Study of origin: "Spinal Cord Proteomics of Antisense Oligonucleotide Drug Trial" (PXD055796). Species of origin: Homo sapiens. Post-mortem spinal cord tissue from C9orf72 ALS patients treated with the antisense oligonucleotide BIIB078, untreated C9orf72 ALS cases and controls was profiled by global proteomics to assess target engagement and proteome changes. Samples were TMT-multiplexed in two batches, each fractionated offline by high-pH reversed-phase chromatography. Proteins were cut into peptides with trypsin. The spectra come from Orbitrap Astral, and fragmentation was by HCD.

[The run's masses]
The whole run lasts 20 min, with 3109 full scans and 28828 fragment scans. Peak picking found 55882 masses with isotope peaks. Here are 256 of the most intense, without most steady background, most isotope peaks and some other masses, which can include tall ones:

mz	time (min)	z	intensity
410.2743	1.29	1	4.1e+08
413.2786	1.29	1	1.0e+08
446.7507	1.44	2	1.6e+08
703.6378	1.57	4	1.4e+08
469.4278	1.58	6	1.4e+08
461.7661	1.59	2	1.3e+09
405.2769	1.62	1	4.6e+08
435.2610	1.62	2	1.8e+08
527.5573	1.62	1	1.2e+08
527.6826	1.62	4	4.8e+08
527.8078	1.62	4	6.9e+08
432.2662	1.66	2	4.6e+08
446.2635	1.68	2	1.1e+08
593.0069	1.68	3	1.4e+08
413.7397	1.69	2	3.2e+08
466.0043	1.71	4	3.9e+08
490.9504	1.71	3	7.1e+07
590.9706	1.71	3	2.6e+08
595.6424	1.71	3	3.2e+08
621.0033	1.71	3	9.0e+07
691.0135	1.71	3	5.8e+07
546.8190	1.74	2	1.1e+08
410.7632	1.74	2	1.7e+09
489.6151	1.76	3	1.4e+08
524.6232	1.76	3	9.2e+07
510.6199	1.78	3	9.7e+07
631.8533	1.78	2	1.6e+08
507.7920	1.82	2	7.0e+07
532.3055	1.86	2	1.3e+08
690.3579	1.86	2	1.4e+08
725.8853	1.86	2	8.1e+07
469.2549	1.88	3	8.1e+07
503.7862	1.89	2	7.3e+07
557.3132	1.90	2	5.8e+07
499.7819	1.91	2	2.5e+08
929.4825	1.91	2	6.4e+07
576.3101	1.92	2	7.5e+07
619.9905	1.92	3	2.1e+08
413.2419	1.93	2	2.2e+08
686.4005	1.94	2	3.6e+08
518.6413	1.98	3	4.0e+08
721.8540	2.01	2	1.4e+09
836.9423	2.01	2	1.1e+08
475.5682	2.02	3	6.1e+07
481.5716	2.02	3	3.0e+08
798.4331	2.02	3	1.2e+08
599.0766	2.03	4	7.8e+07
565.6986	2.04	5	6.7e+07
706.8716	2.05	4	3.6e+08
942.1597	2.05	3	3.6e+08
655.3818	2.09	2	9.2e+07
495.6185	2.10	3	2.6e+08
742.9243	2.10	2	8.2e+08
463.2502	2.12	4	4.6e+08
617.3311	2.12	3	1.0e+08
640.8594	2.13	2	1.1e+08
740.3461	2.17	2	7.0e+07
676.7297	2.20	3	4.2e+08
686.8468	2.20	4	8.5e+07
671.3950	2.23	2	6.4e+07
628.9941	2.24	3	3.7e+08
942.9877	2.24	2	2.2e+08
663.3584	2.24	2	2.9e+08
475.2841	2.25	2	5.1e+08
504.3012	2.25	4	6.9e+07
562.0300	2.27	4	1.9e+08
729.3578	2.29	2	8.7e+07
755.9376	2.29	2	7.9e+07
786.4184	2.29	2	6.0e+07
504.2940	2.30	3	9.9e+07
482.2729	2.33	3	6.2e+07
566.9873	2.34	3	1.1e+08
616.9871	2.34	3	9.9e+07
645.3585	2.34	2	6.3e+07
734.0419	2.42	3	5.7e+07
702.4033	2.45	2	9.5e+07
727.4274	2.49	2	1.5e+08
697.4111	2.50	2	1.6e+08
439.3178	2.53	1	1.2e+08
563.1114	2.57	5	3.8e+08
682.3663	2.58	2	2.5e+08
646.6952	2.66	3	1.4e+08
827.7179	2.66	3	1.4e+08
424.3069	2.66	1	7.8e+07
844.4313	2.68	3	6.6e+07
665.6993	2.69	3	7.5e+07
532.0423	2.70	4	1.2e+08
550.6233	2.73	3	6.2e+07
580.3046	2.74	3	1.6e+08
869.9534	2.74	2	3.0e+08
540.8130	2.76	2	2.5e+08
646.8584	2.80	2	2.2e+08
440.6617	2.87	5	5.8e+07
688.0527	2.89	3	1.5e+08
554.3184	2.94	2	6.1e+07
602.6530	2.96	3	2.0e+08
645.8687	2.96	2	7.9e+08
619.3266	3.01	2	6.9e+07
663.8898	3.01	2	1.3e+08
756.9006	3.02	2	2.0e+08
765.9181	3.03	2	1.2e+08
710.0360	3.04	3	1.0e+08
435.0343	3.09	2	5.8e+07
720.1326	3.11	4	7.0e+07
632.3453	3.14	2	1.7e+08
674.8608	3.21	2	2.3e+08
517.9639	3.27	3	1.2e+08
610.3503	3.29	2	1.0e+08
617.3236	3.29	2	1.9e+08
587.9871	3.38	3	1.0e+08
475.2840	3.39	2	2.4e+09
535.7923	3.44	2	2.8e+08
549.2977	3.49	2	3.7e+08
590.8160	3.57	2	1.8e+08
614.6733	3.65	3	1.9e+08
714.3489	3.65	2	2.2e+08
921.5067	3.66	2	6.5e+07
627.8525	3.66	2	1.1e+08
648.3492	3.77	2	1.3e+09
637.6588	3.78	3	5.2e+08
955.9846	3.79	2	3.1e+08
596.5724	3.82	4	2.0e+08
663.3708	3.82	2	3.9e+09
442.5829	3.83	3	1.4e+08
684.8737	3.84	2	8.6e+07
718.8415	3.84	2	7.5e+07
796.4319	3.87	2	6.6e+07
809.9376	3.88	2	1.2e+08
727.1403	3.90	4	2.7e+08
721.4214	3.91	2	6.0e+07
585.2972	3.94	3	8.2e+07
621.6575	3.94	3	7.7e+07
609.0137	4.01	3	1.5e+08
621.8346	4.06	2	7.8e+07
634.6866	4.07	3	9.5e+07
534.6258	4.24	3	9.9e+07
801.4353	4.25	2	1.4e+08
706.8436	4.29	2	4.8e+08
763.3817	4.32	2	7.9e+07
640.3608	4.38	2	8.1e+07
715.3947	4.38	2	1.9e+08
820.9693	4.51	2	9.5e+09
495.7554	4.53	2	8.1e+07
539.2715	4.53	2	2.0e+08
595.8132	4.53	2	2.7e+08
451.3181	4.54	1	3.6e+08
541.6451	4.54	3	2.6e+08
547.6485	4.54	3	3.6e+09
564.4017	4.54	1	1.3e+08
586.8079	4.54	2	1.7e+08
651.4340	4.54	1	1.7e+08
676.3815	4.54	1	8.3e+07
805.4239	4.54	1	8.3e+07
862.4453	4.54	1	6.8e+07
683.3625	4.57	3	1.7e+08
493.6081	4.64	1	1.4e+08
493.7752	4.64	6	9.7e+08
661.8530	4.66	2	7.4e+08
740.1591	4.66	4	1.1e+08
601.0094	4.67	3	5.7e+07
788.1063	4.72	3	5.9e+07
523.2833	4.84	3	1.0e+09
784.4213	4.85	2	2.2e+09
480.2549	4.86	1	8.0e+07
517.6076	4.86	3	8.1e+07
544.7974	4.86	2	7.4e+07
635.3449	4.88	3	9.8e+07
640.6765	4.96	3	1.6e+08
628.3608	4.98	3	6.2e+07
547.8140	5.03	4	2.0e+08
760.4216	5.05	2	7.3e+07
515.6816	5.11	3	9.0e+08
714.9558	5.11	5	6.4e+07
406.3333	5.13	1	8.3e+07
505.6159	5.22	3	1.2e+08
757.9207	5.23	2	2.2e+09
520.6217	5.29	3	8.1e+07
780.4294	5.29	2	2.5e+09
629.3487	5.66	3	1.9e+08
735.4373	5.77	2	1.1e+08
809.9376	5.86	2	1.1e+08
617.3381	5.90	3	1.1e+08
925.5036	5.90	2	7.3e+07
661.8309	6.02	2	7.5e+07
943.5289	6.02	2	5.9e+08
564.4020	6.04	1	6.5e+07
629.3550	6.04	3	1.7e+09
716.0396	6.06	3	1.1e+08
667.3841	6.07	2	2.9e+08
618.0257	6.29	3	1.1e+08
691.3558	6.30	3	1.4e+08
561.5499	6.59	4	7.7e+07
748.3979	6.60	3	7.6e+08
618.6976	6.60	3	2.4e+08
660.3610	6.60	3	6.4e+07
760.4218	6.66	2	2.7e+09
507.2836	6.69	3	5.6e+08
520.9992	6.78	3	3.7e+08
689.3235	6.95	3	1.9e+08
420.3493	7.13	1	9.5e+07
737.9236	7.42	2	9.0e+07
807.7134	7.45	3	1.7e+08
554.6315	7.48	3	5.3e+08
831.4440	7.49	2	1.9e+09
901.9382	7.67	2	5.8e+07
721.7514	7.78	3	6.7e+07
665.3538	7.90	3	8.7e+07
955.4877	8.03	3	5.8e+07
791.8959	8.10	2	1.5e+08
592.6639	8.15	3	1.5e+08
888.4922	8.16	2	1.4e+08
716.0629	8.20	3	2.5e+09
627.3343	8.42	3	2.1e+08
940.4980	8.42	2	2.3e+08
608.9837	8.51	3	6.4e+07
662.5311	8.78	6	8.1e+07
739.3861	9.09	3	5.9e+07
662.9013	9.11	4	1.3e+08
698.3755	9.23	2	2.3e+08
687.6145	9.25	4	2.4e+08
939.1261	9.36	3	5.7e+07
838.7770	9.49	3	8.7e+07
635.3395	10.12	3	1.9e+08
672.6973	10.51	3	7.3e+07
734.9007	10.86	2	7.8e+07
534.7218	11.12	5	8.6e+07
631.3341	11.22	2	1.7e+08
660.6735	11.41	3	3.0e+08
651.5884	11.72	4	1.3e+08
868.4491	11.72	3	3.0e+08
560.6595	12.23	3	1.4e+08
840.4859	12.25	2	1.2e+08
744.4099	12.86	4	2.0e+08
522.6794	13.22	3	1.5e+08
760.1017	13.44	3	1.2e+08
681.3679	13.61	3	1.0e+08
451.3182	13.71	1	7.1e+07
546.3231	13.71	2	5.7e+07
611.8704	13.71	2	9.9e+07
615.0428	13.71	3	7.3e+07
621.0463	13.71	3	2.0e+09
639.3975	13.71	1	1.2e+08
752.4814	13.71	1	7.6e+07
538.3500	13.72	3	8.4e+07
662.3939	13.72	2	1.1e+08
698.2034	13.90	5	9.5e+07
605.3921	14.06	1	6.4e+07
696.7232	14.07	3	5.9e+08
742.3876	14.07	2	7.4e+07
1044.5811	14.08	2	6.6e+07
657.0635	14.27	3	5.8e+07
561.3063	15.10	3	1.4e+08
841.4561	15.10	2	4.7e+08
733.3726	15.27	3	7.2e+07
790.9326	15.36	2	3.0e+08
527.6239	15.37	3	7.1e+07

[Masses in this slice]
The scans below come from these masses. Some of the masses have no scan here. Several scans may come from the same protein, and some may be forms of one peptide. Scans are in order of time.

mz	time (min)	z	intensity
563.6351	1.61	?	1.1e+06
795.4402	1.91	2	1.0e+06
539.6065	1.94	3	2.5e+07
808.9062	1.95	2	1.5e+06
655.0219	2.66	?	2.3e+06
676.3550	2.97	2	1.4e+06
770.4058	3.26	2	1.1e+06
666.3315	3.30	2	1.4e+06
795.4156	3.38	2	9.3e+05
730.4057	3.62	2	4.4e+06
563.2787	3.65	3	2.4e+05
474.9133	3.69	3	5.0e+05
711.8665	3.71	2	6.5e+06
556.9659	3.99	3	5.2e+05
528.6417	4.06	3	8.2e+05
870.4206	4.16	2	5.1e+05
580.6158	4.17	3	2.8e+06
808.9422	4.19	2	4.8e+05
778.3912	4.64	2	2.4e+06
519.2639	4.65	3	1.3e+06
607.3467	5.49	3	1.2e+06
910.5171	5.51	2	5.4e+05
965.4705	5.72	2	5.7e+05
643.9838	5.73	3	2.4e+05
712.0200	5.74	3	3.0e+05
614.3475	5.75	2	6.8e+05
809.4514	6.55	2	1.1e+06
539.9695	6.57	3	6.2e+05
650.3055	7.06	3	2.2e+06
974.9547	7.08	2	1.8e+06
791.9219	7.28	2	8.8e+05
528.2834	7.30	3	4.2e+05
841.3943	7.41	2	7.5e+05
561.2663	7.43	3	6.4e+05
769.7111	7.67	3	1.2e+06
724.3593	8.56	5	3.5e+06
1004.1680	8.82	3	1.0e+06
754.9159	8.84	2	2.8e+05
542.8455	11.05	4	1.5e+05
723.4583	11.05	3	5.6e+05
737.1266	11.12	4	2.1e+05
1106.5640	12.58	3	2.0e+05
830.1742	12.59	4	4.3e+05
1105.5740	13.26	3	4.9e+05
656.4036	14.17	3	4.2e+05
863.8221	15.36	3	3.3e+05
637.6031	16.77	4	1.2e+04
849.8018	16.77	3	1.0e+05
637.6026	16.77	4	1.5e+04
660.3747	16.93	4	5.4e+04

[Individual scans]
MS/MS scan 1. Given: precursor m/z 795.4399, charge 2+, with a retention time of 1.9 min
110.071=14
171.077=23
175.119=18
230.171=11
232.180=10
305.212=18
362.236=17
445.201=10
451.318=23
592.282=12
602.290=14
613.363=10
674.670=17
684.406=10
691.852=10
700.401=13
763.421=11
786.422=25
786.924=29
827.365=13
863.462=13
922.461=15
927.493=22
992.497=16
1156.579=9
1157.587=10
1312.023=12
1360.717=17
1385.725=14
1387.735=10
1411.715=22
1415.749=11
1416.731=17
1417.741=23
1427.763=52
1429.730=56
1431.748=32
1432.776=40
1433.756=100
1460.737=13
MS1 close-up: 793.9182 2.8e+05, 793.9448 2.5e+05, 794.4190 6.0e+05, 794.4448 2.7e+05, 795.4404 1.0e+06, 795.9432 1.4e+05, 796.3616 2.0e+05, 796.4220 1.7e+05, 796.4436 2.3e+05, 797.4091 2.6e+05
Explained peaks: tag ion (305.212), y1 (451.318), p-H2O²⁺ (786.422), p-NH3²⁺ (786.924), b5 (863.462), y5 (927.493), b6 (992.497)
Best candidate: (tmtpro)-SDRAEEFK(tmtpro)
ID confidence: 0.65
From: Peroxiredoxin-1 (PRDX1, Q06830), if the peptide is right

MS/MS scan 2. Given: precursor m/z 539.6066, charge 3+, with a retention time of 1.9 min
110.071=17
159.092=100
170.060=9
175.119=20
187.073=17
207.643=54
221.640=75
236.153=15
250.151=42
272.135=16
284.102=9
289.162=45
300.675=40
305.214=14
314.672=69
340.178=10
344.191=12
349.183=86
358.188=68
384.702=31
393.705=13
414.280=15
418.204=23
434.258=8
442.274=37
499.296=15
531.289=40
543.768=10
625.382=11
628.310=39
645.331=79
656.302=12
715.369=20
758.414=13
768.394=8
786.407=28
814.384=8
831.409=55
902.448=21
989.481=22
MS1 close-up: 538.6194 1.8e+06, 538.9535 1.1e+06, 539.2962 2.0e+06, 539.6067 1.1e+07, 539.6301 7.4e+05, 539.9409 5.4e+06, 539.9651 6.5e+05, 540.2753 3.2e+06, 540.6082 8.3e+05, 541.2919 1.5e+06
Explained peaks: imm H (110.071), imm W (159.092), y1 (175.119), int. GE (187.073), b1²⁺ (221.640), b2²⁺ (250.151), y2-NH3 (272.135), y2 (289.162), tag ion (305.214), b3²⁺ (314.672), b4-H2O²⁺ (349.183), b4²⁺ (358.188), b5-H2O²⁺ (384.702), b5²⁺ (393.705), a1 (414.280), y3 (418.204), b1 (442.274), b2 (499.296), y4 (531.289), b7²⁺ (543.768), y5-NH3 (628.310), y5 (645.331), b4 (715.369), a5 (758.414), b5-H2O (768.394), b5 (786.407), y6-NH3 (814.384), y6 (831.409), y7 (902.448), y8 (989.481)
Best candidate: (tmtpro)-HGESAWNLENR
ID confidence: 0.99
From: Phosphoglycerate mutase 1 (PGAM1, P18669)

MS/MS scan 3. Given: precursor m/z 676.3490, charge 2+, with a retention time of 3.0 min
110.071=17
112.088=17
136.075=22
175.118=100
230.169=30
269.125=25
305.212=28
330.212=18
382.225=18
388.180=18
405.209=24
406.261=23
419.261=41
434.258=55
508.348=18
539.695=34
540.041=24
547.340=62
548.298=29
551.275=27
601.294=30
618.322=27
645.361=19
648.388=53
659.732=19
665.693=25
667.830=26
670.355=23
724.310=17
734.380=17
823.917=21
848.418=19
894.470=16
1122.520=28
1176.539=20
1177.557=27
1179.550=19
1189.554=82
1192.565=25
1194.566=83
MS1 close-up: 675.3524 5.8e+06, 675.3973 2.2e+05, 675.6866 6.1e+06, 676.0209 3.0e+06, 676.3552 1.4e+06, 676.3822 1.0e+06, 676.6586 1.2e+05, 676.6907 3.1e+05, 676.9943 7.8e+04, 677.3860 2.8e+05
Explained peaks: imm R-NH3 (112.088), y1 (175.118), tag ion (305.212), y3-NH3 (388.180), y3 (405.209), b1 (419.261), y5-NH3 (601.294), y5 (618.322), p-NH3²⁺ (667.830), b3 (734.380), b4 (848.418)
Best candidate: (tmtpro)-NWENVTER
ID confidence: 0.98
From: Superoxide dismutase [Mn], mitochondrial (SOD2, P04179)

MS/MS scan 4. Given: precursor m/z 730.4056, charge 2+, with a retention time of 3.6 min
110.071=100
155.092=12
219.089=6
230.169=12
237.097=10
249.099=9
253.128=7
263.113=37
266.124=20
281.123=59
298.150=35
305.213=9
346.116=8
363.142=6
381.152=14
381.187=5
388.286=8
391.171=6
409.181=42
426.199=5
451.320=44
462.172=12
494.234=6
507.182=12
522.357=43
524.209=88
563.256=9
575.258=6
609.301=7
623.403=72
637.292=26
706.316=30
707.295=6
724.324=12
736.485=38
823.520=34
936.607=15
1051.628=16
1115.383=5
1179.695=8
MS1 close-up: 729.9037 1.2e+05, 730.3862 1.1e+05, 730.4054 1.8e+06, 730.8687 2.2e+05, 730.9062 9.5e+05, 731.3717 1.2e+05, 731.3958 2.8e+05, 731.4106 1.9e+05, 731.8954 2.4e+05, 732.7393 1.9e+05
Explained peaks: imm H (110.071), a2 (253.128), b2-H2O (263.113), int. HQ (266.124), b2 (281.123), tag ion (305.213), int. HQD (381.152), a3 (381.187), b3-H2O (391.171), b3 (409.181), y1 (451.320), int. HQDL (494.234), b4-NH3 (507.182), y2 (522.357), b4 (524.209), a5 (609.301), y3 (623.403), b5 (637.292), b6-H2O (706.316), b6-NH3 (707.295), b6 (724.324), y4 (736.485), y5 (823.520), y6 (936.607), y7 (1051.628), y8 (1179.695)
Best candidate: (ac)-THQDLSITAK(tmtpro)
ID confidence: 0.99
From: Mitochondrial glutamate carrier 2 (SLC25A18, Q9H1K4)

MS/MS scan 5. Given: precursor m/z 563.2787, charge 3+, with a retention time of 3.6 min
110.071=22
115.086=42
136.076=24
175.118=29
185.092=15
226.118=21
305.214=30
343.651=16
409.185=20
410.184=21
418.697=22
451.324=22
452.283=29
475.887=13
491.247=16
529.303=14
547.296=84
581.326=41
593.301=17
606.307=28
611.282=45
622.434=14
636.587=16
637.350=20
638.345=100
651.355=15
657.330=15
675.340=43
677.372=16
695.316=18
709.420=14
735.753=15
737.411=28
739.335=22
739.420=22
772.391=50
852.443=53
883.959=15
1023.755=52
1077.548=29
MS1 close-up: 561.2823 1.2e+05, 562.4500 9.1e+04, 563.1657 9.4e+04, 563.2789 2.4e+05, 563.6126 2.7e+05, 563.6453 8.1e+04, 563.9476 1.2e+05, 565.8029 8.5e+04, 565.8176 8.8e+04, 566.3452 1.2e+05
Explained peaks: y1 (175.118), tag ion (305.214), y3 (409.185), y7-NH3²⁺ (410.184), y7²⁺ (418.697), b1 (452.283), b2 (581.326), y5 (611.282), b3 (638.345), y6-CH4SO (675.340), a4 (709.420), b4 (737.411), y6 (739.335), y7-CH4SO (772.391), b5 (852.443), b7 (1077.548)
Best candidate: (tmtpro)-FEGVDPQTTSM(ox)R
ID confidence: 0.99
From: Rab GDP dissociation inhibitor alpha (GDI1, P31150)

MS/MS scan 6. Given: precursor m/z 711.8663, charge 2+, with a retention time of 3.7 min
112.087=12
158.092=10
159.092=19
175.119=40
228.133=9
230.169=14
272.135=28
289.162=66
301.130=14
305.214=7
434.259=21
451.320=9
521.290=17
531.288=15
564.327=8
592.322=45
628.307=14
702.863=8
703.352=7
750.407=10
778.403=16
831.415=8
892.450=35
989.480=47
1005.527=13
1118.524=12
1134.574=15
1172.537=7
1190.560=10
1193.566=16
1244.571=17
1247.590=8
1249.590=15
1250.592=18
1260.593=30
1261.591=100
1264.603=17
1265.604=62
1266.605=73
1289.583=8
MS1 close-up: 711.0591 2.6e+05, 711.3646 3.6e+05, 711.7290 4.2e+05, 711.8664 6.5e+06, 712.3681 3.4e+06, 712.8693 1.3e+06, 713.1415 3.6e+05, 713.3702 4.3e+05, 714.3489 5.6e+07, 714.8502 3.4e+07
Compared with scan 2, the neutral mass is about 194.08 Da lighter. The peaks in common include scan 2's y1, y2, y4, y6 and y8. Moved by the same mass: that scan's b4 to 521.290 (b2 here), b5 to 592.322 (b3 here).
Explained peaks: imm R-NH3 (112.087), y1-NH3 (158.092), imm W (159.092), y1 (175.119), int. NL (228.133), y2-NH3 (272.135), y2 (289.162), int. WN (301.130), tag ion (305.214), b1 (434.259), b2 (521.290), y4 (531.288), a3 (564.327), b3 (592.322), y5-NH3 (628.307), p-H2O²⁺ (702.863), p-NH3²⁺ (703.352), a4 (750.407), b4 (778.403), y6 (831.415), b5 (892.450), y8 (989.480), b6 (1005.527), b7 (1134.574)
Best candidate: (tmtpro)-ESAWNLENR
ID confidence: 0.99
From: Phosphoglycerate mutase 1 (PGAM1, P18669)

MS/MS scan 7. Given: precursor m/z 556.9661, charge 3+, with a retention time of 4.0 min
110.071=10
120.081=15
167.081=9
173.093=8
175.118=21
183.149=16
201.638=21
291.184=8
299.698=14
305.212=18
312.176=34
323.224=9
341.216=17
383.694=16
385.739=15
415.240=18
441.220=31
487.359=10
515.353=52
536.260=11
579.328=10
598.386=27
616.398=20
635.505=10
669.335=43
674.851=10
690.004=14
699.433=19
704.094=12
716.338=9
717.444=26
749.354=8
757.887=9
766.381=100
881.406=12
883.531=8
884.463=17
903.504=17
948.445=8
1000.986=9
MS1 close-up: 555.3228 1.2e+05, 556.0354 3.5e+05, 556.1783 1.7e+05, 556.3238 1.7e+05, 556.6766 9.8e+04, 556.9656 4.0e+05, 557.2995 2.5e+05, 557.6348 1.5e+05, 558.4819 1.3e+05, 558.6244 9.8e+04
Explained peaks: imm H (110.071), int. TA (173.093), y1 (175.118), tag ion (305.212), y2 (312.176), y6²⁺ (383.694), y3 (441.220), a2 (487.359), b2 (515.353), b3-H2O (598.386), b3 (616.398), y5 (669.335), b4-H2O (699.433), b4 (717.444), y6-NH3 (749.354), y6 (766.381), y7 (881.406), b6 (903.504)
Best candidate: (tmtpro)-PLTTADPIDEHR
ID confidence: 0.99
From: Kinesin-like protein KIF2A (KIF2A, O00139)

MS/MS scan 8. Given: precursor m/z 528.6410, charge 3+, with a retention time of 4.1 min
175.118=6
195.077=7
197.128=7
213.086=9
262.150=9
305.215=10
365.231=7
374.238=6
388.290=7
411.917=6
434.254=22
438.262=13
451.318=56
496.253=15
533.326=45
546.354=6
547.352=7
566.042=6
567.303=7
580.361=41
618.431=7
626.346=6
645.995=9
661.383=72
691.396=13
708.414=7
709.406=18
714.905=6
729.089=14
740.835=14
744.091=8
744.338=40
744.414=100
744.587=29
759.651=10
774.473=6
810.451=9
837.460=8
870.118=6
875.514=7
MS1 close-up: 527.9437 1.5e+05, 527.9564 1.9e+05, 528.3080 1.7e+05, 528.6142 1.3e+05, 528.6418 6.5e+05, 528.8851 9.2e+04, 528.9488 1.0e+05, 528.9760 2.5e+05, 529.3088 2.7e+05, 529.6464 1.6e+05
Explained peaks: tag ion (305.215), y1 (451.318), b2 (546.354), y2 (580.361), b3 (661.383), y3-H2O (691.396), y3 (709.406), b4 (774.473), y4 (810.451), b5 (875.514)
Best candidate: (tmtpro)-LQDLTEEK(tmtpro)
ID confidence: 0.99
From: ERC protein 2 (ERC2, O15083)

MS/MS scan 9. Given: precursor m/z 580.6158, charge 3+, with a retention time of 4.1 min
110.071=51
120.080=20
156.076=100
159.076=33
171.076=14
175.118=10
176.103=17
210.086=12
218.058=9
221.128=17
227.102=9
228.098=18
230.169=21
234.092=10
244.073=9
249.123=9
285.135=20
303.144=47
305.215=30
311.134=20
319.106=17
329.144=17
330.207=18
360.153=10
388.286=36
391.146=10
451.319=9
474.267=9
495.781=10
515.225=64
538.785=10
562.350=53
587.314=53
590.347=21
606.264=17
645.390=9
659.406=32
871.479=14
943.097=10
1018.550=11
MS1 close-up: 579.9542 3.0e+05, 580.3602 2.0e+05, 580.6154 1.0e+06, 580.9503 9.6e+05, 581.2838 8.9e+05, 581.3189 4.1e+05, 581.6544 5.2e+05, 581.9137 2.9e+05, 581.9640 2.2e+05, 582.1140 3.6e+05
Explained peaks: imm H (110.071), imm F (120.080), y1 (156.076), b2 (159.076), int. GC(cam) (218.058), int. TF-CO (221.128), int. PE (227.102), int. TF (249.123), y2-H2O (285.135), y2 (303.144), tag ion (305.215), b3 (319.106), int. PDF (360.153), y5²⁺ (474.267), y4 (515.225), y6²⁺ (538.785), int. EK(tmtpro) (562.350), y7²⁺ (587.314), int. K(tmtpro)PD (645.390), int. PEK(tmtpro) (659.406), int. PEK(tmtpro)PD (871.479), int. PEK(tmtpro)PDF (1018.550)
Best candidate: TGC(cam)TFPEK(tmtpro)PDFH
ID confidence: 0.99
From: Adenosine kinase (ADK, P55263)

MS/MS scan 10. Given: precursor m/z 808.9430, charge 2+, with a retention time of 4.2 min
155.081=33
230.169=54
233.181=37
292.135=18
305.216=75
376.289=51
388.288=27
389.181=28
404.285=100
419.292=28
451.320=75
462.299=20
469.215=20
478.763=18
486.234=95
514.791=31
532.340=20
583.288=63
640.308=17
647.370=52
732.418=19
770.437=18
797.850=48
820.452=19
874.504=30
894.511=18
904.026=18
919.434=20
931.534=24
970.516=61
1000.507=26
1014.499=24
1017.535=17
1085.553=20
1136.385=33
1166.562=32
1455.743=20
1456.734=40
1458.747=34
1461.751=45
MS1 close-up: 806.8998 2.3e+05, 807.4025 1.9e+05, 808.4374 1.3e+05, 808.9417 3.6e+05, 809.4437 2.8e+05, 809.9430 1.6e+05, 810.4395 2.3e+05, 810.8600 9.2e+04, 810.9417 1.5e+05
Explained peaks: tag ion (305.216), a1 (376.289), b1 (404.285), y1 (451.320), b2 (532.340), b3 (647.370), y5 (970.516), y6 (1085.553), b7 (1166.562)
Best candidate: (tmtpro)-VQDFQEDK(tmtpro)
ID confidence: 0.95
From: Phytanoyl-CoA dioxygenase, peroxisomal (PHYH, O14832)

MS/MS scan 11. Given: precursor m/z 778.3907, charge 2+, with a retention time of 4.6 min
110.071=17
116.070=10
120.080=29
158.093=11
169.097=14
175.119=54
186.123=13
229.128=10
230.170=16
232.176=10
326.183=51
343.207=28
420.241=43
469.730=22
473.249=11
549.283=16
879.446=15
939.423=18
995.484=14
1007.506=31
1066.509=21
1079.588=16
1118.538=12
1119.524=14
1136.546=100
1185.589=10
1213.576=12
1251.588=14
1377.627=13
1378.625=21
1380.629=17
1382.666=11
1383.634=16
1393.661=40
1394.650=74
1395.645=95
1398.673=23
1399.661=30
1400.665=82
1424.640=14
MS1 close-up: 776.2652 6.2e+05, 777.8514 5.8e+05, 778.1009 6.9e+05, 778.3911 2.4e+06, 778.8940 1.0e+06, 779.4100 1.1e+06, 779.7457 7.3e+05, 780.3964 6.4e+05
Explained peaks: imm F (120.080), y1-NH3 (158.093), int. PA (169.097), y1 (175.119), y2-NH3 (229.128), y3-NH3 (326.183), y3 (343.207), b1 (420.241), y4-NH3 (473.249), b2 (549.283), y9 (879.446), y10 (1007.506), b8 (1066.509), y11-H2O (1118.538), y11-NH3 (1119.524), y11 (1136.546), a9 (1185.589), b9 (1213.576)
Best candidate: (tmtpro)-DEQGFGGAFPAR
ID confidence: 0.99
From: Mitochondrial outer membrane protein SLC25A46 (SLC25A46, Q96AG3)

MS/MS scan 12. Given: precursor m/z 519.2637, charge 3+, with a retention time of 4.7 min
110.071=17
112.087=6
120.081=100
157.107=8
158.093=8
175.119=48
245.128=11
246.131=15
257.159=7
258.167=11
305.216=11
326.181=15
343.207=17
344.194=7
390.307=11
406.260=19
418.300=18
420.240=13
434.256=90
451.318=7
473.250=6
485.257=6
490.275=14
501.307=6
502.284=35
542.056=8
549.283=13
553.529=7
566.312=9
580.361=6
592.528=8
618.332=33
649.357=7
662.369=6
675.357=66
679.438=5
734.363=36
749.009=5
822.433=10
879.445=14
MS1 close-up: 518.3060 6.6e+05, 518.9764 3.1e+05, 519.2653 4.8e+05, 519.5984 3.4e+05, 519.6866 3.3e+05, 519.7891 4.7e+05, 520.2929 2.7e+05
Same neutral mass as scan 11, at another charge and at about the same time. Shared peaks include that scan's b1, b2, y1, y3 and y9.
Explained peaks: imm R-NH3 (112.087), imm F (120.081), y1-H2O (157.107), y1-NH3 (158.093), y1 (175.119), int. FP (245.128), tag ion (305.216), y3-NH3 (326.181), y3 (343.207), b1 (420.240), y4-NH3 (473.250), y4 (490.275), b2 (549.283), y6 (618.332), y7 (675.357), b4 (734.363), y9 (879.445)
Best candidate: (tmtpro)-DEQGFGGAFPAR
ID confidence: 0.99
From: Mitochondrial outer membrane protein SLC25A46 (SLC25A46, Q96AG3)

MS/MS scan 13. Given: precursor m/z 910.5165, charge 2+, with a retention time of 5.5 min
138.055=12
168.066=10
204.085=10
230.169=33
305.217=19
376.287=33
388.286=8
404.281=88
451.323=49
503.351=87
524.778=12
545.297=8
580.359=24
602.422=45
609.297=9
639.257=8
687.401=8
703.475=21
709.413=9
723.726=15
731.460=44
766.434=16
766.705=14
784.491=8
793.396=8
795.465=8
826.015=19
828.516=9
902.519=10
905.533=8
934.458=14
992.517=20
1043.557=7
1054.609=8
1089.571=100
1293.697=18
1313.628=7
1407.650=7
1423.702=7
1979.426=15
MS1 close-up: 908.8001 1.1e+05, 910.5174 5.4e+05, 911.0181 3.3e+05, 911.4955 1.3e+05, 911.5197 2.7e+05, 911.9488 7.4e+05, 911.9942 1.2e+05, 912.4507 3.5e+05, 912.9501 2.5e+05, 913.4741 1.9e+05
Explained peaks: a1 (376.287), b1 (404.281), y1 (451.323), b2 (503.351), y7²⁺ (545.297), y2 (580.359), b3 (602.422), int. PPEGEE (639.257), y3 (709.413), b4 (731.460), y4 (766.434), b5 (828.516), y6 (992.517), b7 (1054.609), y7 (1089.571)
Best candidate: (tmtpro)-VVVEPPEGEEK(tmtpro)
ID confidence: 0.99
From: Chromodomain-helicase-DNA-binding protein 4 (CHD4, Q14839)

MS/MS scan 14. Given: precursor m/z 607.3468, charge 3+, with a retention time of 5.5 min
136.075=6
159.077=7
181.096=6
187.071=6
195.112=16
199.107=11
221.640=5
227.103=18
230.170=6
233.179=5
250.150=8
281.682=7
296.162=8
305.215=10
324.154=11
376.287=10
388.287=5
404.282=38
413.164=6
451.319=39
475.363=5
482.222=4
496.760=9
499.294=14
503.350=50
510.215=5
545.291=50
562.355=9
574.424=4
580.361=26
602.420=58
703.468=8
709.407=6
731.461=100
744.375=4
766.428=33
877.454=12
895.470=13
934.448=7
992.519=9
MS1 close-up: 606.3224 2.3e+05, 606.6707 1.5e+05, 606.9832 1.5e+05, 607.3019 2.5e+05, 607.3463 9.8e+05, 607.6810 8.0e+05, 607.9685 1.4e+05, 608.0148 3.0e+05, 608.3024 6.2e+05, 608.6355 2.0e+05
Same neutral mass as scan 13, in a different charge state and at about the same time. Shared peaks include scan 13's b3, b4, y1, y2, y3, y4, y6 and y7²⁺.
Explained peaks: int. EG-CO (159.077), int. EG (187.071), int. PP (195.112), int. EP-CO (199.107), int. EP (227.103), y2-H2O²⁺ (281.682), tag ion (305.215), int. EPP (324.154), a1 (376.287), b1 (404.282), int. PEGE (413.164), y1 (451.319), y6²⁺ (496.760), b2 (503.350), int. PPEGE (510.215), y7²⁺ (545.291), y2-H2O (562.355), a3 (574.424), y2 (580.361), b3 (602.420), a4 (703.468), y3 (709.407), b4 (731.461), y4 (766.428), y5-H2O (877.454), y5 (895.470), y6 (992.519)
Best candidate: (tmtpro)-VVVEPPEGEEK(tmtpro)
ID confidence: 0.99
From: Chromodomain-helicase-DNA-binding protein 4 (CHD4, Q14839)

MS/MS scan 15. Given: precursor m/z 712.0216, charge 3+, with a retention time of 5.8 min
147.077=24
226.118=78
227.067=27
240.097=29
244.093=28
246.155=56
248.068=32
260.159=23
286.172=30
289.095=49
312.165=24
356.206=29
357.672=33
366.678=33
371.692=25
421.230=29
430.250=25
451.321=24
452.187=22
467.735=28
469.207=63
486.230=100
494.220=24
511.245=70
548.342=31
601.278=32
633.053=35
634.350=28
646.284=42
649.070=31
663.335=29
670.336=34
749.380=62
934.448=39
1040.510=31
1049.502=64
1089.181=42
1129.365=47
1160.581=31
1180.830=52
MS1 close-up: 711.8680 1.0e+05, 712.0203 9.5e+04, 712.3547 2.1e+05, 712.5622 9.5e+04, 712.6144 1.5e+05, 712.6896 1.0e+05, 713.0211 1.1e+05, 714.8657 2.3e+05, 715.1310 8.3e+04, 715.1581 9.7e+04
Explained peaks: y1 (147.077), y2-NH3 (244.093), y4-NH3 (469.207), y4 (486.230), b3 (634.350), b4 (749.380), b6 (934.448)
Best candidate: (tmtpro)-NTNDANSC(cam)QIIIPQNQ
ID confidence: 0.80
From: Rab GDP dissociation inhibitor alpha (GDI1, P31150) (or a close relative), if the peptide is right

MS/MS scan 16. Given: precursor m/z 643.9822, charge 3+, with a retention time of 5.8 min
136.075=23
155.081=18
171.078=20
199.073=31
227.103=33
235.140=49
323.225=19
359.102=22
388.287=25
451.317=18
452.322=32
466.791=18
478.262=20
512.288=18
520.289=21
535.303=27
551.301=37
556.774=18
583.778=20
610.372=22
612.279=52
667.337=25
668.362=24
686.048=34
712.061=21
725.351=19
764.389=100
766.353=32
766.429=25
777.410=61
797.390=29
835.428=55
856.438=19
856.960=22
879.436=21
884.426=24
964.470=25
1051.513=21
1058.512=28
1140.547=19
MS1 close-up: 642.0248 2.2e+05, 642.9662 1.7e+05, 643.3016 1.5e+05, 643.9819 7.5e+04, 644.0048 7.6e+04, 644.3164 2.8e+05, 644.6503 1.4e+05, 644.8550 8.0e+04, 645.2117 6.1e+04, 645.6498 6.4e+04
Explained peaks: imm Y (136.075), y4-H2O (520.289), b2 (612.279), y5 (667.337), y6 (764.389), b4 (766.353), y7 (835.428), b5 (879.436), y8 (964.470)
Best candidate: (tmtpro)-M(ox)C(cam)PGLSEAPELYSR
ID confidence: 0.99
From: Mas-related G-protein coupled receptor member F (MRGPRF, Q96AM1)

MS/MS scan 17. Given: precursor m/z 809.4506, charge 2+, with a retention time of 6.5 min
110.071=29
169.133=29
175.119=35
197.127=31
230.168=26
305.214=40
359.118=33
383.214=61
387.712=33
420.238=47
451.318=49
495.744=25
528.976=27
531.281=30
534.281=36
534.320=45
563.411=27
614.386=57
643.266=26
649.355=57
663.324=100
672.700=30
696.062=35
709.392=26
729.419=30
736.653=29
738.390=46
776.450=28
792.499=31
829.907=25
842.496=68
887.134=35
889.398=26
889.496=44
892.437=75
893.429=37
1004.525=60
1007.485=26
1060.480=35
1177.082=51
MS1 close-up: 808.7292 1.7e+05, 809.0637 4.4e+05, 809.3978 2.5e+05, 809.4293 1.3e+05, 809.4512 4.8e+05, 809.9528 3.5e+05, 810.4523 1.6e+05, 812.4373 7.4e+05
Explained peaks: tag ion (305.214), b1 (420.238), y1 (451.318), b2 (534.281), y2 (614.386), b3 (663.324), y3 (729.419), y4 (842.496), b5 (889.496), b6 (1004.525)
Best candidate: (tmtpro)-DNEILDYK(tmtpro)
ID confidence: 0.99
From: Actin-binding LIM protein 1 (ABLIM1, O14639)

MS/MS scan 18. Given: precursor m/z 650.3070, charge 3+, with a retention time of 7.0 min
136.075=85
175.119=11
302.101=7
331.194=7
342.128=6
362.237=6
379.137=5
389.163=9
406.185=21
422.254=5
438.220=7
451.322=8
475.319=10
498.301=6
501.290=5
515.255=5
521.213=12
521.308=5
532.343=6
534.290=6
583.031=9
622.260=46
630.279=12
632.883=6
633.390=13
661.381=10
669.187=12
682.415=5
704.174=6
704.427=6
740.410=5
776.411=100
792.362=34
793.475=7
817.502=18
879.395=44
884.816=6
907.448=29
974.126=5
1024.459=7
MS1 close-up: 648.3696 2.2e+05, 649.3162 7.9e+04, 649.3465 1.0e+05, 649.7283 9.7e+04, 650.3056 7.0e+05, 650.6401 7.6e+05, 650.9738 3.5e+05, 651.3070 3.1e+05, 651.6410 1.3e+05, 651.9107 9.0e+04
Explained peaks: imm Y (136.075), y1 (175.119), b1 (362.237), y3-NH3 (389.163), y3 (406.185), b2 (475.319), y4 (521.213), b3 (532.343), y5 (622.260), a4 (633.390), b4 (661.381), b5 (776.411), y7 (792.362), y8 (879.395), b6 (907.448), y9-H2O (1024.459)
Best candidate: (tmtpro)-GLGEDMYSGITDC(cam)AR
ID confidence: 0.99
From: Mitochondrial glutamate carrier 2 (SLC25A18, Q9H1K4)

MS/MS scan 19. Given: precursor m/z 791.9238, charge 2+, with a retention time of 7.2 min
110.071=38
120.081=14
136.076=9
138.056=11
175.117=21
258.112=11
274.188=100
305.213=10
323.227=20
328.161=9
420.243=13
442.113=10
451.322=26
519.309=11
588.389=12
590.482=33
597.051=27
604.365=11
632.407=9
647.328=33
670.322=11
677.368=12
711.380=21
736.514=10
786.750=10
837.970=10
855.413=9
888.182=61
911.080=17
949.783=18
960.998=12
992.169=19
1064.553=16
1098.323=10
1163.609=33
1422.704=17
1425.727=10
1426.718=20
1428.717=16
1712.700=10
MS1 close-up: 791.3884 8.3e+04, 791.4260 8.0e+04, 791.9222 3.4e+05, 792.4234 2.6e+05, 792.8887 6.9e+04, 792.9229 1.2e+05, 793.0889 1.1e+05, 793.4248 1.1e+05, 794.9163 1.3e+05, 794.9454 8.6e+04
Explained peaks: imm F (120.081), y1 (175.117), y2 (274.188), tag ion (305.213), b1 (420.243), b2 (519.309), y9 (1064.553), y10 (1163.609)
Best candidate: (tmtpro)-DVLTGQEFDVR
ID confidence: 0.90
From: Glycerol-3-phosphate dehydrogenase, mitochondrial (GPD2, P43304)

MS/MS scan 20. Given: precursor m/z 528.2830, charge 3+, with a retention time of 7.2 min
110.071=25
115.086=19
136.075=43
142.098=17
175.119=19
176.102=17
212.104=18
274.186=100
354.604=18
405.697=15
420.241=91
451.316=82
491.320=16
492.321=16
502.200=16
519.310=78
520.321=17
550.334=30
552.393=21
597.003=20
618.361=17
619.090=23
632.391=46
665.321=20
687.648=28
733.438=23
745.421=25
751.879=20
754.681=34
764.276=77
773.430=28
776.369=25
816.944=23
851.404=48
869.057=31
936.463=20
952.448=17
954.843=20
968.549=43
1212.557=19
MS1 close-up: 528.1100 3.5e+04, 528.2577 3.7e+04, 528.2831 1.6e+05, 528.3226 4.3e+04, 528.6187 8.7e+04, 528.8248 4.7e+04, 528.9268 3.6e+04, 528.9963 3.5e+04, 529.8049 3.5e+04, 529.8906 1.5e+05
The same neutral mass as scan 19, at another charge and at about the same time. Shared peaks include scan 19's b1, b2, y1 and y2.
Explained peaks: y1 (175.119), y2 (274.186), b1 (420.241), b2 (519.310), b3 (632.391), y5 (665.321), b4 (733.438)
Best candidate: (tmtpro)-DVLTGQEFDVR
ID confidence: 0.99
From: Glycerol-3-phosphate dehydrogenase, mitochondrial (GPD2, P43304)

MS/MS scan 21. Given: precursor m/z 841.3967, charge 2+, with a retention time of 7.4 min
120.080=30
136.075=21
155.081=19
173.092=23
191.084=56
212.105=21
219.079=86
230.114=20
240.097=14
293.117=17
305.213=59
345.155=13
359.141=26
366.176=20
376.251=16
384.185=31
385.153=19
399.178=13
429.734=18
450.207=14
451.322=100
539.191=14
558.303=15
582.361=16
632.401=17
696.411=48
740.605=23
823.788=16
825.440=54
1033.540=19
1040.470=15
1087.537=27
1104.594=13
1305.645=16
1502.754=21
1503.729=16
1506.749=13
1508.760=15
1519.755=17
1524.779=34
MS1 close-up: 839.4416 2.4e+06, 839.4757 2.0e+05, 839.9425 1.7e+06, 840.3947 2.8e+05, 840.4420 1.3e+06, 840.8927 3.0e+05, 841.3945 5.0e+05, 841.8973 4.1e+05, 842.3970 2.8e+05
Explained peaks: imm F (120.080), b2-CH4SO (155.081), int. TA (173.092), a2 (191.084), b2 (219.079), int. AGT (230.114), tag ion (305.213), b4-H2O (359.141), b5-CH4SO (384.185), y1 (451.322), y2 (582.361), y3 (696.411), y4 (825.440), y6 (1087.537), y8 (1305.645)
Best candidate: M(ox)AGTAFDFENMK(tmtpro)
ID confidence: 0.99
From: Rab GDP dissociation inhibitor alpha (GDI1, P31150)

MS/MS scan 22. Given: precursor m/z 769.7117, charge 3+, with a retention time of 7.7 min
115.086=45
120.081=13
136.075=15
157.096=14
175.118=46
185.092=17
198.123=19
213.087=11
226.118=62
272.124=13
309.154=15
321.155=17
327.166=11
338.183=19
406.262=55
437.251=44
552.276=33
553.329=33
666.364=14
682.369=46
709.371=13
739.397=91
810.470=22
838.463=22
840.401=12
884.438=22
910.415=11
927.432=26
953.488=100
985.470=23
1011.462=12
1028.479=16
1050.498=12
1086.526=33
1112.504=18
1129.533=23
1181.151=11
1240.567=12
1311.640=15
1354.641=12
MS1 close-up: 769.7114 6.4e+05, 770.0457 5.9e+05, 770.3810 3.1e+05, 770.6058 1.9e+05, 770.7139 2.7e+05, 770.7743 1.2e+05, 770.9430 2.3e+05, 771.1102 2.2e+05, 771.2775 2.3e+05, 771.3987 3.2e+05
Explained peaks: imm F (120.081), imm Y (136.075), int. GV (157.096), y1 (175.118), int. DP-CO (185.092), int. PQ-CO (198.123), int. DP (213.087), int. PQ (226.118), int. GVD (272.124), int. PQT-H2O (309.154), y2-NH3 (321.155), int. PQT (327.166), y2 (338.183), b1 (406.262), y3 (437.251), y4 (552.276), b2 (553.329), b3 (682.369), y5 (709.371), b4 (739.397), a5 (810.470), b5 (838.463), y6 (840.401), y7-NH3 (910.415), y7 (927.432), b6 (953.488), b15²⁺ (985.470), y8-NH3 (1011.462), y8 (1028.479), y9-NH3 (1112.504), y9 (1129.533), y10-NH3 (1240.567), y11 (1354.641)
Best candidate: (tmtpro)-TFEGVDPQTTSMR(cit)DVYR
ID confidence: 0.90
From: Rab GDP dissociation inhibitor alpha (GDI1, P31150)

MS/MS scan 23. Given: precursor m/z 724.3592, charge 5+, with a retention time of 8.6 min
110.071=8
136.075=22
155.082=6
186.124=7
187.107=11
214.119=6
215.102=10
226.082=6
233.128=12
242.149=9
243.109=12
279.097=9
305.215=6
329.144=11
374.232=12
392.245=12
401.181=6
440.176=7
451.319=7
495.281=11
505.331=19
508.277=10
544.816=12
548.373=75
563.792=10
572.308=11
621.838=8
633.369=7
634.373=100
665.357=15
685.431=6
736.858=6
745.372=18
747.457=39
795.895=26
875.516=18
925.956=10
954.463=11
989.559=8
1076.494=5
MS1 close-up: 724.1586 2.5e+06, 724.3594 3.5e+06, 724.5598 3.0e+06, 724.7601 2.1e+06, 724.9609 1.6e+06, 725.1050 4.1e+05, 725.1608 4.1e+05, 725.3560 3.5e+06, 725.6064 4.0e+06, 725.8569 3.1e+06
Explained peaks: imm H (110.071), imm Y (136.075), tag ion (305.215), y1 (451.319), y2 (548.373), b3 (634.373), b10²⁺ (736.858)
Best candidate: (tmtpro)-ETVWHTNDNATSC(cam)DVVEDTGYRTLPK(tmtpro) via the M+1 peak
ID confidence: 0.55
From: Cytosolic carboxypeptidase 1 (AGTPBP1, Q9UPW5), if the peptide is right

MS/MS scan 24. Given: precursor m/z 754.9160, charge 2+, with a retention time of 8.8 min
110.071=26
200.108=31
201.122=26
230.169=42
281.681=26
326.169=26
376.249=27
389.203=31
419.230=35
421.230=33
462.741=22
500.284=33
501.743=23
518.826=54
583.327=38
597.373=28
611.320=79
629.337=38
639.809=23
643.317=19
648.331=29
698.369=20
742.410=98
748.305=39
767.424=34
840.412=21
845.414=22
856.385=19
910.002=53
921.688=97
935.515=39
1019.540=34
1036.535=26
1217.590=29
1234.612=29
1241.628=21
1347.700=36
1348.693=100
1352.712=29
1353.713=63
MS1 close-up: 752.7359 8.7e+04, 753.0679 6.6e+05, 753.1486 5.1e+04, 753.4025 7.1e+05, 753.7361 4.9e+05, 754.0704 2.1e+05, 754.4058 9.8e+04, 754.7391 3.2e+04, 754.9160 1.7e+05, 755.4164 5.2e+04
Explained peaks: y3-H2O (326.169), b1 (376.249), y4 (500.284), y8-H2O²⁺ (501.743), b7²⁺ (583.327), y5-H2O (611.320), y5 (629.337), y6 (742.410), b4 (767.424), y7-NH3 (840.412)
Best candidate: (tmtpro)-AIYDIERPDL
ID confidence: 0.99
From: Actin-binding LIM protein 1 (ABLIM1, O14639)

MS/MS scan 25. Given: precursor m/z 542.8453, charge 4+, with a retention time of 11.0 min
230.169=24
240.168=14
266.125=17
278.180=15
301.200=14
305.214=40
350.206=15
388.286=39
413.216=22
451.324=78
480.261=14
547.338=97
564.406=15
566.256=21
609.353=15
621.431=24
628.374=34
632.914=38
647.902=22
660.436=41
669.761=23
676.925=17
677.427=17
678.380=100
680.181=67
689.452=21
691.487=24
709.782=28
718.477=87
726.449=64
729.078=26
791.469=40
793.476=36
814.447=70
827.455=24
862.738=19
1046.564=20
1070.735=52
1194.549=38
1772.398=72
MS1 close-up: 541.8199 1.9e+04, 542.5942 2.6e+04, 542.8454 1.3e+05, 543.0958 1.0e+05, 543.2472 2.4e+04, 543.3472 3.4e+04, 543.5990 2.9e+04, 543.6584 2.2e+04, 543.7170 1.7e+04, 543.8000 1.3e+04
Explained peaks: tag ion (305.214), y1 (451.324), b2 (547.338), y2 (564.406), y3 (621.431), y6²⁺ (632.914), int. LNK(tmtpro) (660.436), b3 (678.380), y7²⁺ (689.452), y4 (718.477), b4 (791.469)
Best candidate: (tmtpro)-LEMILNK(tmtpro)PGLK(tmtpro)
ID confidence: 0.99
From: Aldo-keto reductase family 1 member C1 (AKR1C1, Q04828) (or a close relative)

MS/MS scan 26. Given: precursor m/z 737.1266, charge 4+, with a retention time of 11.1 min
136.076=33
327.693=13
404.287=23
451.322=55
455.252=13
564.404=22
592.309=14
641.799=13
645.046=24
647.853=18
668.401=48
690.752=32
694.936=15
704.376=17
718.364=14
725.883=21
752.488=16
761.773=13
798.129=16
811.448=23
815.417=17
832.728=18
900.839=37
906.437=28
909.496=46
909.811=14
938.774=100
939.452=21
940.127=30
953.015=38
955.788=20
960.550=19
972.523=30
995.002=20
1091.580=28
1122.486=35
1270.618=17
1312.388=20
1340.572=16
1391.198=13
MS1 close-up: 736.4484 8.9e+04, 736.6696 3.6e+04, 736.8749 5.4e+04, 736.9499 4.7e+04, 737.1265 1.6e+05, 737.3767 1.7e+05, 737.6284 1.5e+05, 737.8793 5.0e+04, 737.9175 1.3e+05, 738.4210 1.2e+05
Explained peaks: imm Y (136.076), b1 (404.287), y1 (451.322), y2 (564.404), y4 (752.488), b5 (909.496)
Best candidate: (tmtpro)-VYDQVGTQEFEDVSYESTLK(tmtpro)
ID confidence: 0.90
From: Thimet oligopeptidase (THOP1, P52888)

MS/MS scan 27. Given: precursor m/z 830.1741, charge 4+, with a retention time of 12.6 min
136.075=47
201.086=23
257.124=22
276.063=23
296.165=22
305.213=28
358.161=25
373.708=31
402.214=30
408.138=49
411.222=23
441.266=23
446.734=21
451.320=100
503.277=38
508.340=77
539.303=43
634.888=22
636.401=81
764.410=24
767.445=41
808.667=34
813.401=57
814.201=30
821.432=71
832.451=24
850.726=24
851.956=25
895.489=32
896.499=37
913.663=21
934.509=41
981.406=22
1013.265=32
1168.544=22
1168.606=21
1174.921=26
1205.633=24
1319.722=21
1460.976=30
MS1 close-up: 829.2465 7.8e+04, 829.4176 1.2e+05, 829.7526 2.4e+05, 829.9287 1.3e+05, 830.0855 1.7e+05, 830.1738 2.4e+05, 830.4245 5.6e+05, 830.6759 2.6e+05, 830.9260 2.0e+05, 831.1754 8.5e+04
Explained peaks: imm Y (136.075), tag ion (305.213), int. EDL (358.161), int. YED (408.138), y1 (451.320), y3 (636.401), b4 (764.410), y4 (767.445), b5 (821.432), b6 (934.509), b9 (1205.633)
Best candidate: (tmtpro)-EQTTGLAAELQQQQAEYEDLMGQK(tmtpro)
ID confidence: 0.90
From: GRIP1-associated protein 1 (GRIPAP1, Q4V328)

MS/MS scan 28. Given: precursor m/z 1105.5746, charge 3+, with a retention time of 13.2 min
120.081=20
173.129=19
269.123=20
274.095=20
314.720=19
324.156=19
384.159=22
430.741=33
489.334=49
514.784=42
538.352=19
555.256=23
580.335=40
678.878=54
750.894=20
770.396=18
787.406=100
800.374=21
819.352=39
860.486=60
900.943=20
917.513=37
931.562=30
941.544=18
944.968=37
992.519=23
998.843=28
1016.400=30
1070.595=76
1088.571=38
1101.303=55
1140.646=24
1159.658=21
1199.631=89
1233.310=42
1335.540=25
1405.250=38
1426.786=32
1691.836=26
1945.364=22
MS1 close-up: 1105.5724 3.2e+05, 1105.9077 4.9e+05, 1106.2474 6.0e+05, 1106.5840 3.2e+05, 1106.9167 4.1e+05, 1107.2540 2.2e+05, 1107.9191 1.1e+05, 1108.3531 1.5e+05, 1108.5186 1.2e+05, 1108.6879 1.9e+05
Explained peaks: b2 (489.334), y7 (787.406), b5 (860.486), b6-H2O (941.544), y10 (1070.595), b8 (1159.658), y11 (1199.631), y13 (1426.786)
Best candidate: (tmtpro)-ALQDQVSIQSADAQEQVEGLLAENNALR
ID confidence: 0.90
From: GRIP1-associated protein 1 (GRIPAP1, Q4V328)

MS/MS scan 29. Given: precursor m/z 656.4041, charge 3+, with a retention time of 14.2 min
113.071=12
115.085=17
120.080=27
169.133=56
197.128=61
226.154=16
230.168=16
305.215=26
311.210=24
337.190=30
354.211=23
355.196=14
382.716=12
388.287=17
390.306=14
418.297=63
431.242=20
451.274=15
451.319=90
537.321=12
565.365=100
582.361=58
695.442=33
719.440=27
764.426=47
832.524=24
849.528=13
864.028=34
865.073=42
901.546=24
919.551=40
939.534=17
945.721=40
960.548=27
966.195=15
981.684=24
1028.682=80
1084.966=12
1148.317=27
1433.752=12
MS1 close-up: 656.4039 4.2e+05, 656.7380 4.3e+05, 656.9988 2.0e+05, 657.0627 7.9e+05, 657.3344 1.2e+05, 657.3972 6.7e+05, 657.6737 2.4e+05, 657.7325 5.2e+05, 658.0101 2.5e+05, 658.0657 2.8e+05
Explained peaks: imm F (120.080), tag ion (305.215), int. PGLS (355.196), a1 (390.306), b1 (418.297), y1 (451.319), b2 (565.365), y2 (582.361), y3 (695.442), b4 (719.440), b5 (832.524), b6-H2O (901.546), b6 (919.551)
Best candidate: (tmtpro)-IFPGLSPVRIMK(tmtpro) via the M+1 peak
ID confidence: 0.90
From: F-actin-uncapping protein LRRC16A (CARMIL1, Q5VZK9)

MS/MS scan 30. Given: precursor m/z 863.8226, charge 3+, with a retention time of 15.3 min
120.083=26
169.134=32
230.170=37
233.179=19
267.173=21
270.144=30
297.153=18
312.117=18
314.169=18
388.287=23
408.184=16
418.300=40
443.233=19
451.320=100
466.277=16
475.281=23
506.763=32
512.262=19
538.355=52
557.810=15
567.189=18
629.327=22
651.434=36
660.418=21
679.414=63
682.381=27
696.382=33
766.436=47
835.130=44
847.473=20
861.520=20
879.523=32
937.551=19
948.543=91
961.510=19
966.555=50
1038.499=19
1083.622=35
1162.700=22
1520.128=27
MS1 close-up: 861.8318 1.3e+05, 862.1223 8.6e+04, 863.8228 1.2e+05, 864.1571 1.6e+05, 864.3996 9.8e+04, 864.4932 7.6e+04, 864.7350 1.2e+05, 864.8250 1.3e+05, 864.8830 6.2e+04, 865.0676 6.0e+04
Explained peaks: imm F (120.083), b1 (418.300), y1 (451.320), y2 (538.355), int. PPTFVS (629.327), y3 (651.434), b3 (679.414), b4 (766.436), y14-NH3²⁺ (847.473), b5-H2O (861.520), b5 (879.523), b6-H2O (948.543), b6 (966.555)
Best candidate: (tmtpro)-LNFSISPPTFVSGVGMLSK(tmtpro)
ID confidence: 0.90
From: Very large A-kinase anchor protein (CRYBG3, Q68DQ2)

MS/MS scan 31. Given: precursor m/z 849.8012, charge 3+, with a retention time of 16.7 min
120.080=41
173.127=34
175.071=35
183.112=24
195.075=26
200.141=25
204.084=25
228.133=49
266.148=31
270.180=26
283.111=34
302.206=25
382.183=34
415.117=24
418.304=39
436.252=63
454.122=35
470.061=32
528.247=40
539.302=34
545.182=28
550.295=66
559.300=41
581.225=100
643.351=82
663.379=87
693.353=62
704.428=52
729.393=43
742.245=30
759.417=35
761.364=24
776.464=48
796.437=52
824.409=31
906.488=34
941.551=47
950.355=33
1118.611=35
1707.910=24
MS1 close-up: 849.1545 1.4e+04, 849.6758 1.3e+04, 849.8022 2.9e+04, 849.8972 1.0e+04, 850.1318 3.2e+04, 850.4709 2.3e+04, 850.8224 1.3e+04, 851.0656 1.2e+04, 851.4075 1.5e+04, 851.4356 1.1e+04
Explained peaks: imm F (120.080), b1 (436.252), b2 (550.295), b3 (663.379), b4 (776.464), b7 (1118.611)
Best candidate: (tmtpro)-MNILNLDPSVALGFFC(cam)K(tmtpro)
ID confidence: 0.90
From: Cysteine protease ATG4A (ATG4A, Q8WYN0)

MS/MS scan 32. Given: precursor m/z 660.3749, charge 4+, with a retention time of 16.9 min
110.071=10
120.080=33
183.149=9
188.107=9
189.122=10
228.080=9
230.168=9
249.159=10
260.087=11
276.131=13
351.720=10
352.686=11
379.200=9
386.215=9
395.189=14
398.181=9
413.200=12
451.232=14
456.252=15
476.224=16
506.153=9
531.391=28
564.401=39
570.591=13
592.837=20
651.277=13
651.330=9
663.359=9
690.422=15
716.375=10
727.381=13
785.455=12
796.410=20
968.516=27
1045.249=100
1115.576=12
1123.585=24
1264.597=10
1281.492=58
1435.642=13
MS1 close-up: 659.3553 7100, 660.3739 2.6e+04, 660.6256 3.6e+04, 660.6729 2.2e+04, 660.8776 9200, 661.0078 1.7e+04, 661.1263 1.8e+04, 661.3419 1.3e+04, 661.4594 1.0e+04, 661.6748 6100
Explained peaks: imm F (120.080), y2 (564.401), b3 (727.381), b6 (968.516), b7 (1115.576)
Best candidate: (tmtpro)-VC(cam)YIAGFFLTVSPESVLK(tmtpro)
ID confidence: 0.60
From: Adenosine kinase (ADK, P55263), if the peptide is right

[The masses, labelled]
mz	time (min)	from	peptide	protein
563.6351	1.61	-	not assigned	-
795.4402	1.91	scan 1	(tmtpro)-SDRAEEFK(tmtpro) (uncertain)	PRDX1, if the peptide is right
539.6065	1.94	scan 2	(tmtpro)-HGESAWNLENR	PGAM1
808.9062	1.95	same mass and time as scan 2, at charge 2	(tmtpro)-HGESAWNLENR	PGAM1
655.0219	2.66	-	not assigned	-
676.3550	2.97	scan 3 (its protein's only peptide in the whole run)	(tmtpro)-NWENVTER	SOD2 (rests on one peptide)
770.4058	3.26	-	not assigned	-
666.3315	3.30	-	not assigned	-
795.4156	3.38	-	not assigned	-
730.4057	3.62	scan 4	(ac)-THQDLSITAK(tmtpro)	SLC25A18
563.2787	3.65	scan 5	(tmtpro)-FEGVDPQTTSM(ox)R	GDI1
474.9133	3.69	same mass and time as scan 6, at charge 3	(tmtpro)-ESAWNLENR	PGAM1
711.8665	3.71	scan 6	(tmtpro)-ESAWNLENR	PGAM1
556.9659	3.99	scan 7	(tmtpro)-PLTTADPIDEHR	KIF2A
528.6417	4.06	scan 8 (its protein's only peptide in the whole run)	(tmtpro)-LQDLTEEK(tmtpro)	ERC2 (rests on one peptide)
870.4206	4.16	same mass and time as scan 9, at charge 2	TGC(cam)TFPEK(tmtpro)PDFH	ADK
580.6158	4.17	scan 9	TGC(cam)TFPEK(tmtpro)PDFH	ADK
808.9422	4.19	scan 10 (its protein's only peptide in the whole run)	(tmtpro)-VQDFQEDK(tmtpro)	PHYH (rests on one peptide)
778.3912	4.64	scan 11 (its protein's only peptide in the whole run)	(tmtpro)-DEQGFGGAFPAR	SLC25A46 (rests on one peptide)
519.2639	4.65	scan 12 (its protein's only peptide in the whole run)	(tmtpro)-DEQGFGGAFPAR	SLC25A46 (rests on one peptide)
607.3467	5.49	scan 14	(tmtpro)-VVVEPPEGEEK(tmtpro)	CHD4
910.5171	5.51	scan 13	(tmtpro)-VVVEPPEGEEK(tmtpro)	CHD4
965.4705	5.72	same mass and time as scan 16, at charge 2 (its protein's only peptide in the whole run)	(tmtpro)-M(ox)C(cam)PGLSEAPELYSR	MRGPRF (rests on one peptide)
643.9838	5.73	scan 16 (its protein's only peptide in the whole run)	(tmtpro)-M(ox)C(cam)PGLSEAPELYSR	MRGPRF (rests on one peptide)
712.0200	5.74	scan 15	(tmtpro)-NTNDANSC(cam)QIIIPQNQ (uncertain)	GDI1 (or a close relative), if the peptide is right
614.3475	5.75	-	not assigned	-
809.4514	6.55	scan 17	(tmtpro)-DNEILDYK(tmtpro)	ABLIM1
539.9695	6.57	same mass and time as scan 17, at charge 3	(tmtpro)-DNEILDYK(tmtpro)	ABLIM1
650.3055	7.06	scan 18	(tmtpro)-GLGEDMYSGITDC(cam)AR	SLC25A18
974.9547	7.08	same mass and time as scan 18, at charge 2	(tmtpro)-GLGEDMYSGITDC(cam)AR	SLC25A18
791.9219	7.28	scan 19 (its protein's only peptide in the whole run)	(tmtpro)-DVLTGQEFDVR	GPD2 (rests on one peptide)
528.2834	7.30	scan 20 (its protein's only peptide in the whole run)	(tmtpro)-DVLTGQEFDVR	GPD2 (rests on one peptide)
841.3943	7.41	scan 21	M(ox)AGTAFDFENMK(tmtpro)	GDI1
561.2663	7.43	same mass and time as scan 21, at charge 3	M(ox)AGTAFDFENMK(tmtpro)	GDI1
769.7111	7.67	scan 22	(tmtpro)-TFEGVDPQTTSMR(cit)DVYR	GDI1
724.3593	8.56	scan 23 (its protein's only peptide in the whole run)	(tmtpro)-ETVWHTNDNATSC(cam)DVVEDTGYRTLPK(tmtpro) via the M+1 peak (uncertain)	AGTPBP1, if the peptide is right (rests on one peptide)
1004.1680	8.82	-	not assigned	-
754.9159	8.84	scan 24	(tmtpro)-AIYDIERPDL	ABLIM1
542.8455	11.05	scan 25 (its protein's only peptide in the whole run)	(tmtpro)-LEMILNK(tmtpro)PGLK(tmtpro)	AKR1C1 (or a close relative) (rests on one peptide)
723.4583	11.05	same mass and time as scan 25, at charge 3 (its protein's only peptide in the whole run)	(tmtpro)-LEMILNK(tmtpro)PGLK(tmtpro)	AKR1C1 (or a close relative) (rests on one peptide)
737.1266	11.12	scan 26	(tmtpro)-VYDQVGTQEFEDVSYESTLK(tmtpro)	THOP1
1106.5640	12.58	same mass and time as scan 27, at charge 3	(tmtpro)-EQTTGLAAELQQQQAEYEDLMGQK(tmtpro)	GRIPAP1
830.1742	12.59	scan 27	(tmtpro)-EQTTGLAAELQQQQAEYEDLMGQK(tmtpro)	GRIPAP1
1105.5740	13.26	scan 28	(tmtpro)-ALQDQVSIQSADAQEQVEGLLAENNALR	GRIPAP1
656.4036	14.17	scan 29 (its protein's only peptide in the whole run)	(tmtpro)-IFPGLSPVRIMK(tmtpro) via the M+1 peak	CARMIL1 (rests on one peptide)
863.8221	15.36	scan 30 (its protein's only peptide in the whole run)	(tmtpro)-LNFSISPPTFVSGVGMLSK(tmtpro)	CRYBG3 (rests on one peptide)
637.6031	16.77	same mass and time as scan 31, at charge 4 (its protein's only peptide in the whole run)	(tmtpro)-MNILNLDPSVALGFFC(cam)K(tmtpro)	ATG4A (rests on one peptide)
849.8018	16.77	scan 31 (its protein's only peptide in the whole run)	(tmtpro)-MNILNLDPSVALGFFC(cam)K(tmtpro)	ATG4A (rests on one peptide)
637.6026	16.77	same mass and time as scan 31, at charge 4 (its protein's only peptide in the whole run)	(tmtpro)-MNILNLDPSVALGFFC(cam)K(tmtpro)	ATG4A (rests on one peptide)
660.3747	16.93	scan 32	(tmtpro)-VC(cam)YIAGFFLTVSPESVLK(tmtpro) (uncertain)	ADK, if the peptide is right

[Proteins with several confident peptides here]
- Scans 2 and 6: 2 peptides of Phosphoglycerate mutase 1 (PGAM1, P18669). These scans cover residues 11-21 of its 254 residues.
- Scans 4 and 18: 2 peptides of Mitochondrial glutamate carrier 2 (SLC25A18, Q9H1K4). These scans cover residues 2-11 and 255-269 of its 315 residues.
- Scans 5, 21 and 22: 3 peptides of Rab GDP dissociation inhibitor alpha (GDI1, P31150). These scans cover residues 157-173 and 424-435 of its 447 residues. Scan 15 may belong here too.
- Scans 17 and 24: 2 peptides of Actin-binding LIM protein 1 (ABLIM1, O14639). These scans cover residues 377-384 and 394-403 of its 778 residues.
- Scans 27 and 28: 2 peptides of GRIP1-associated protein 1 (GRIPAP1, Q4V328). These scans cover residues 312-339 and 361-384 of its 841 residues.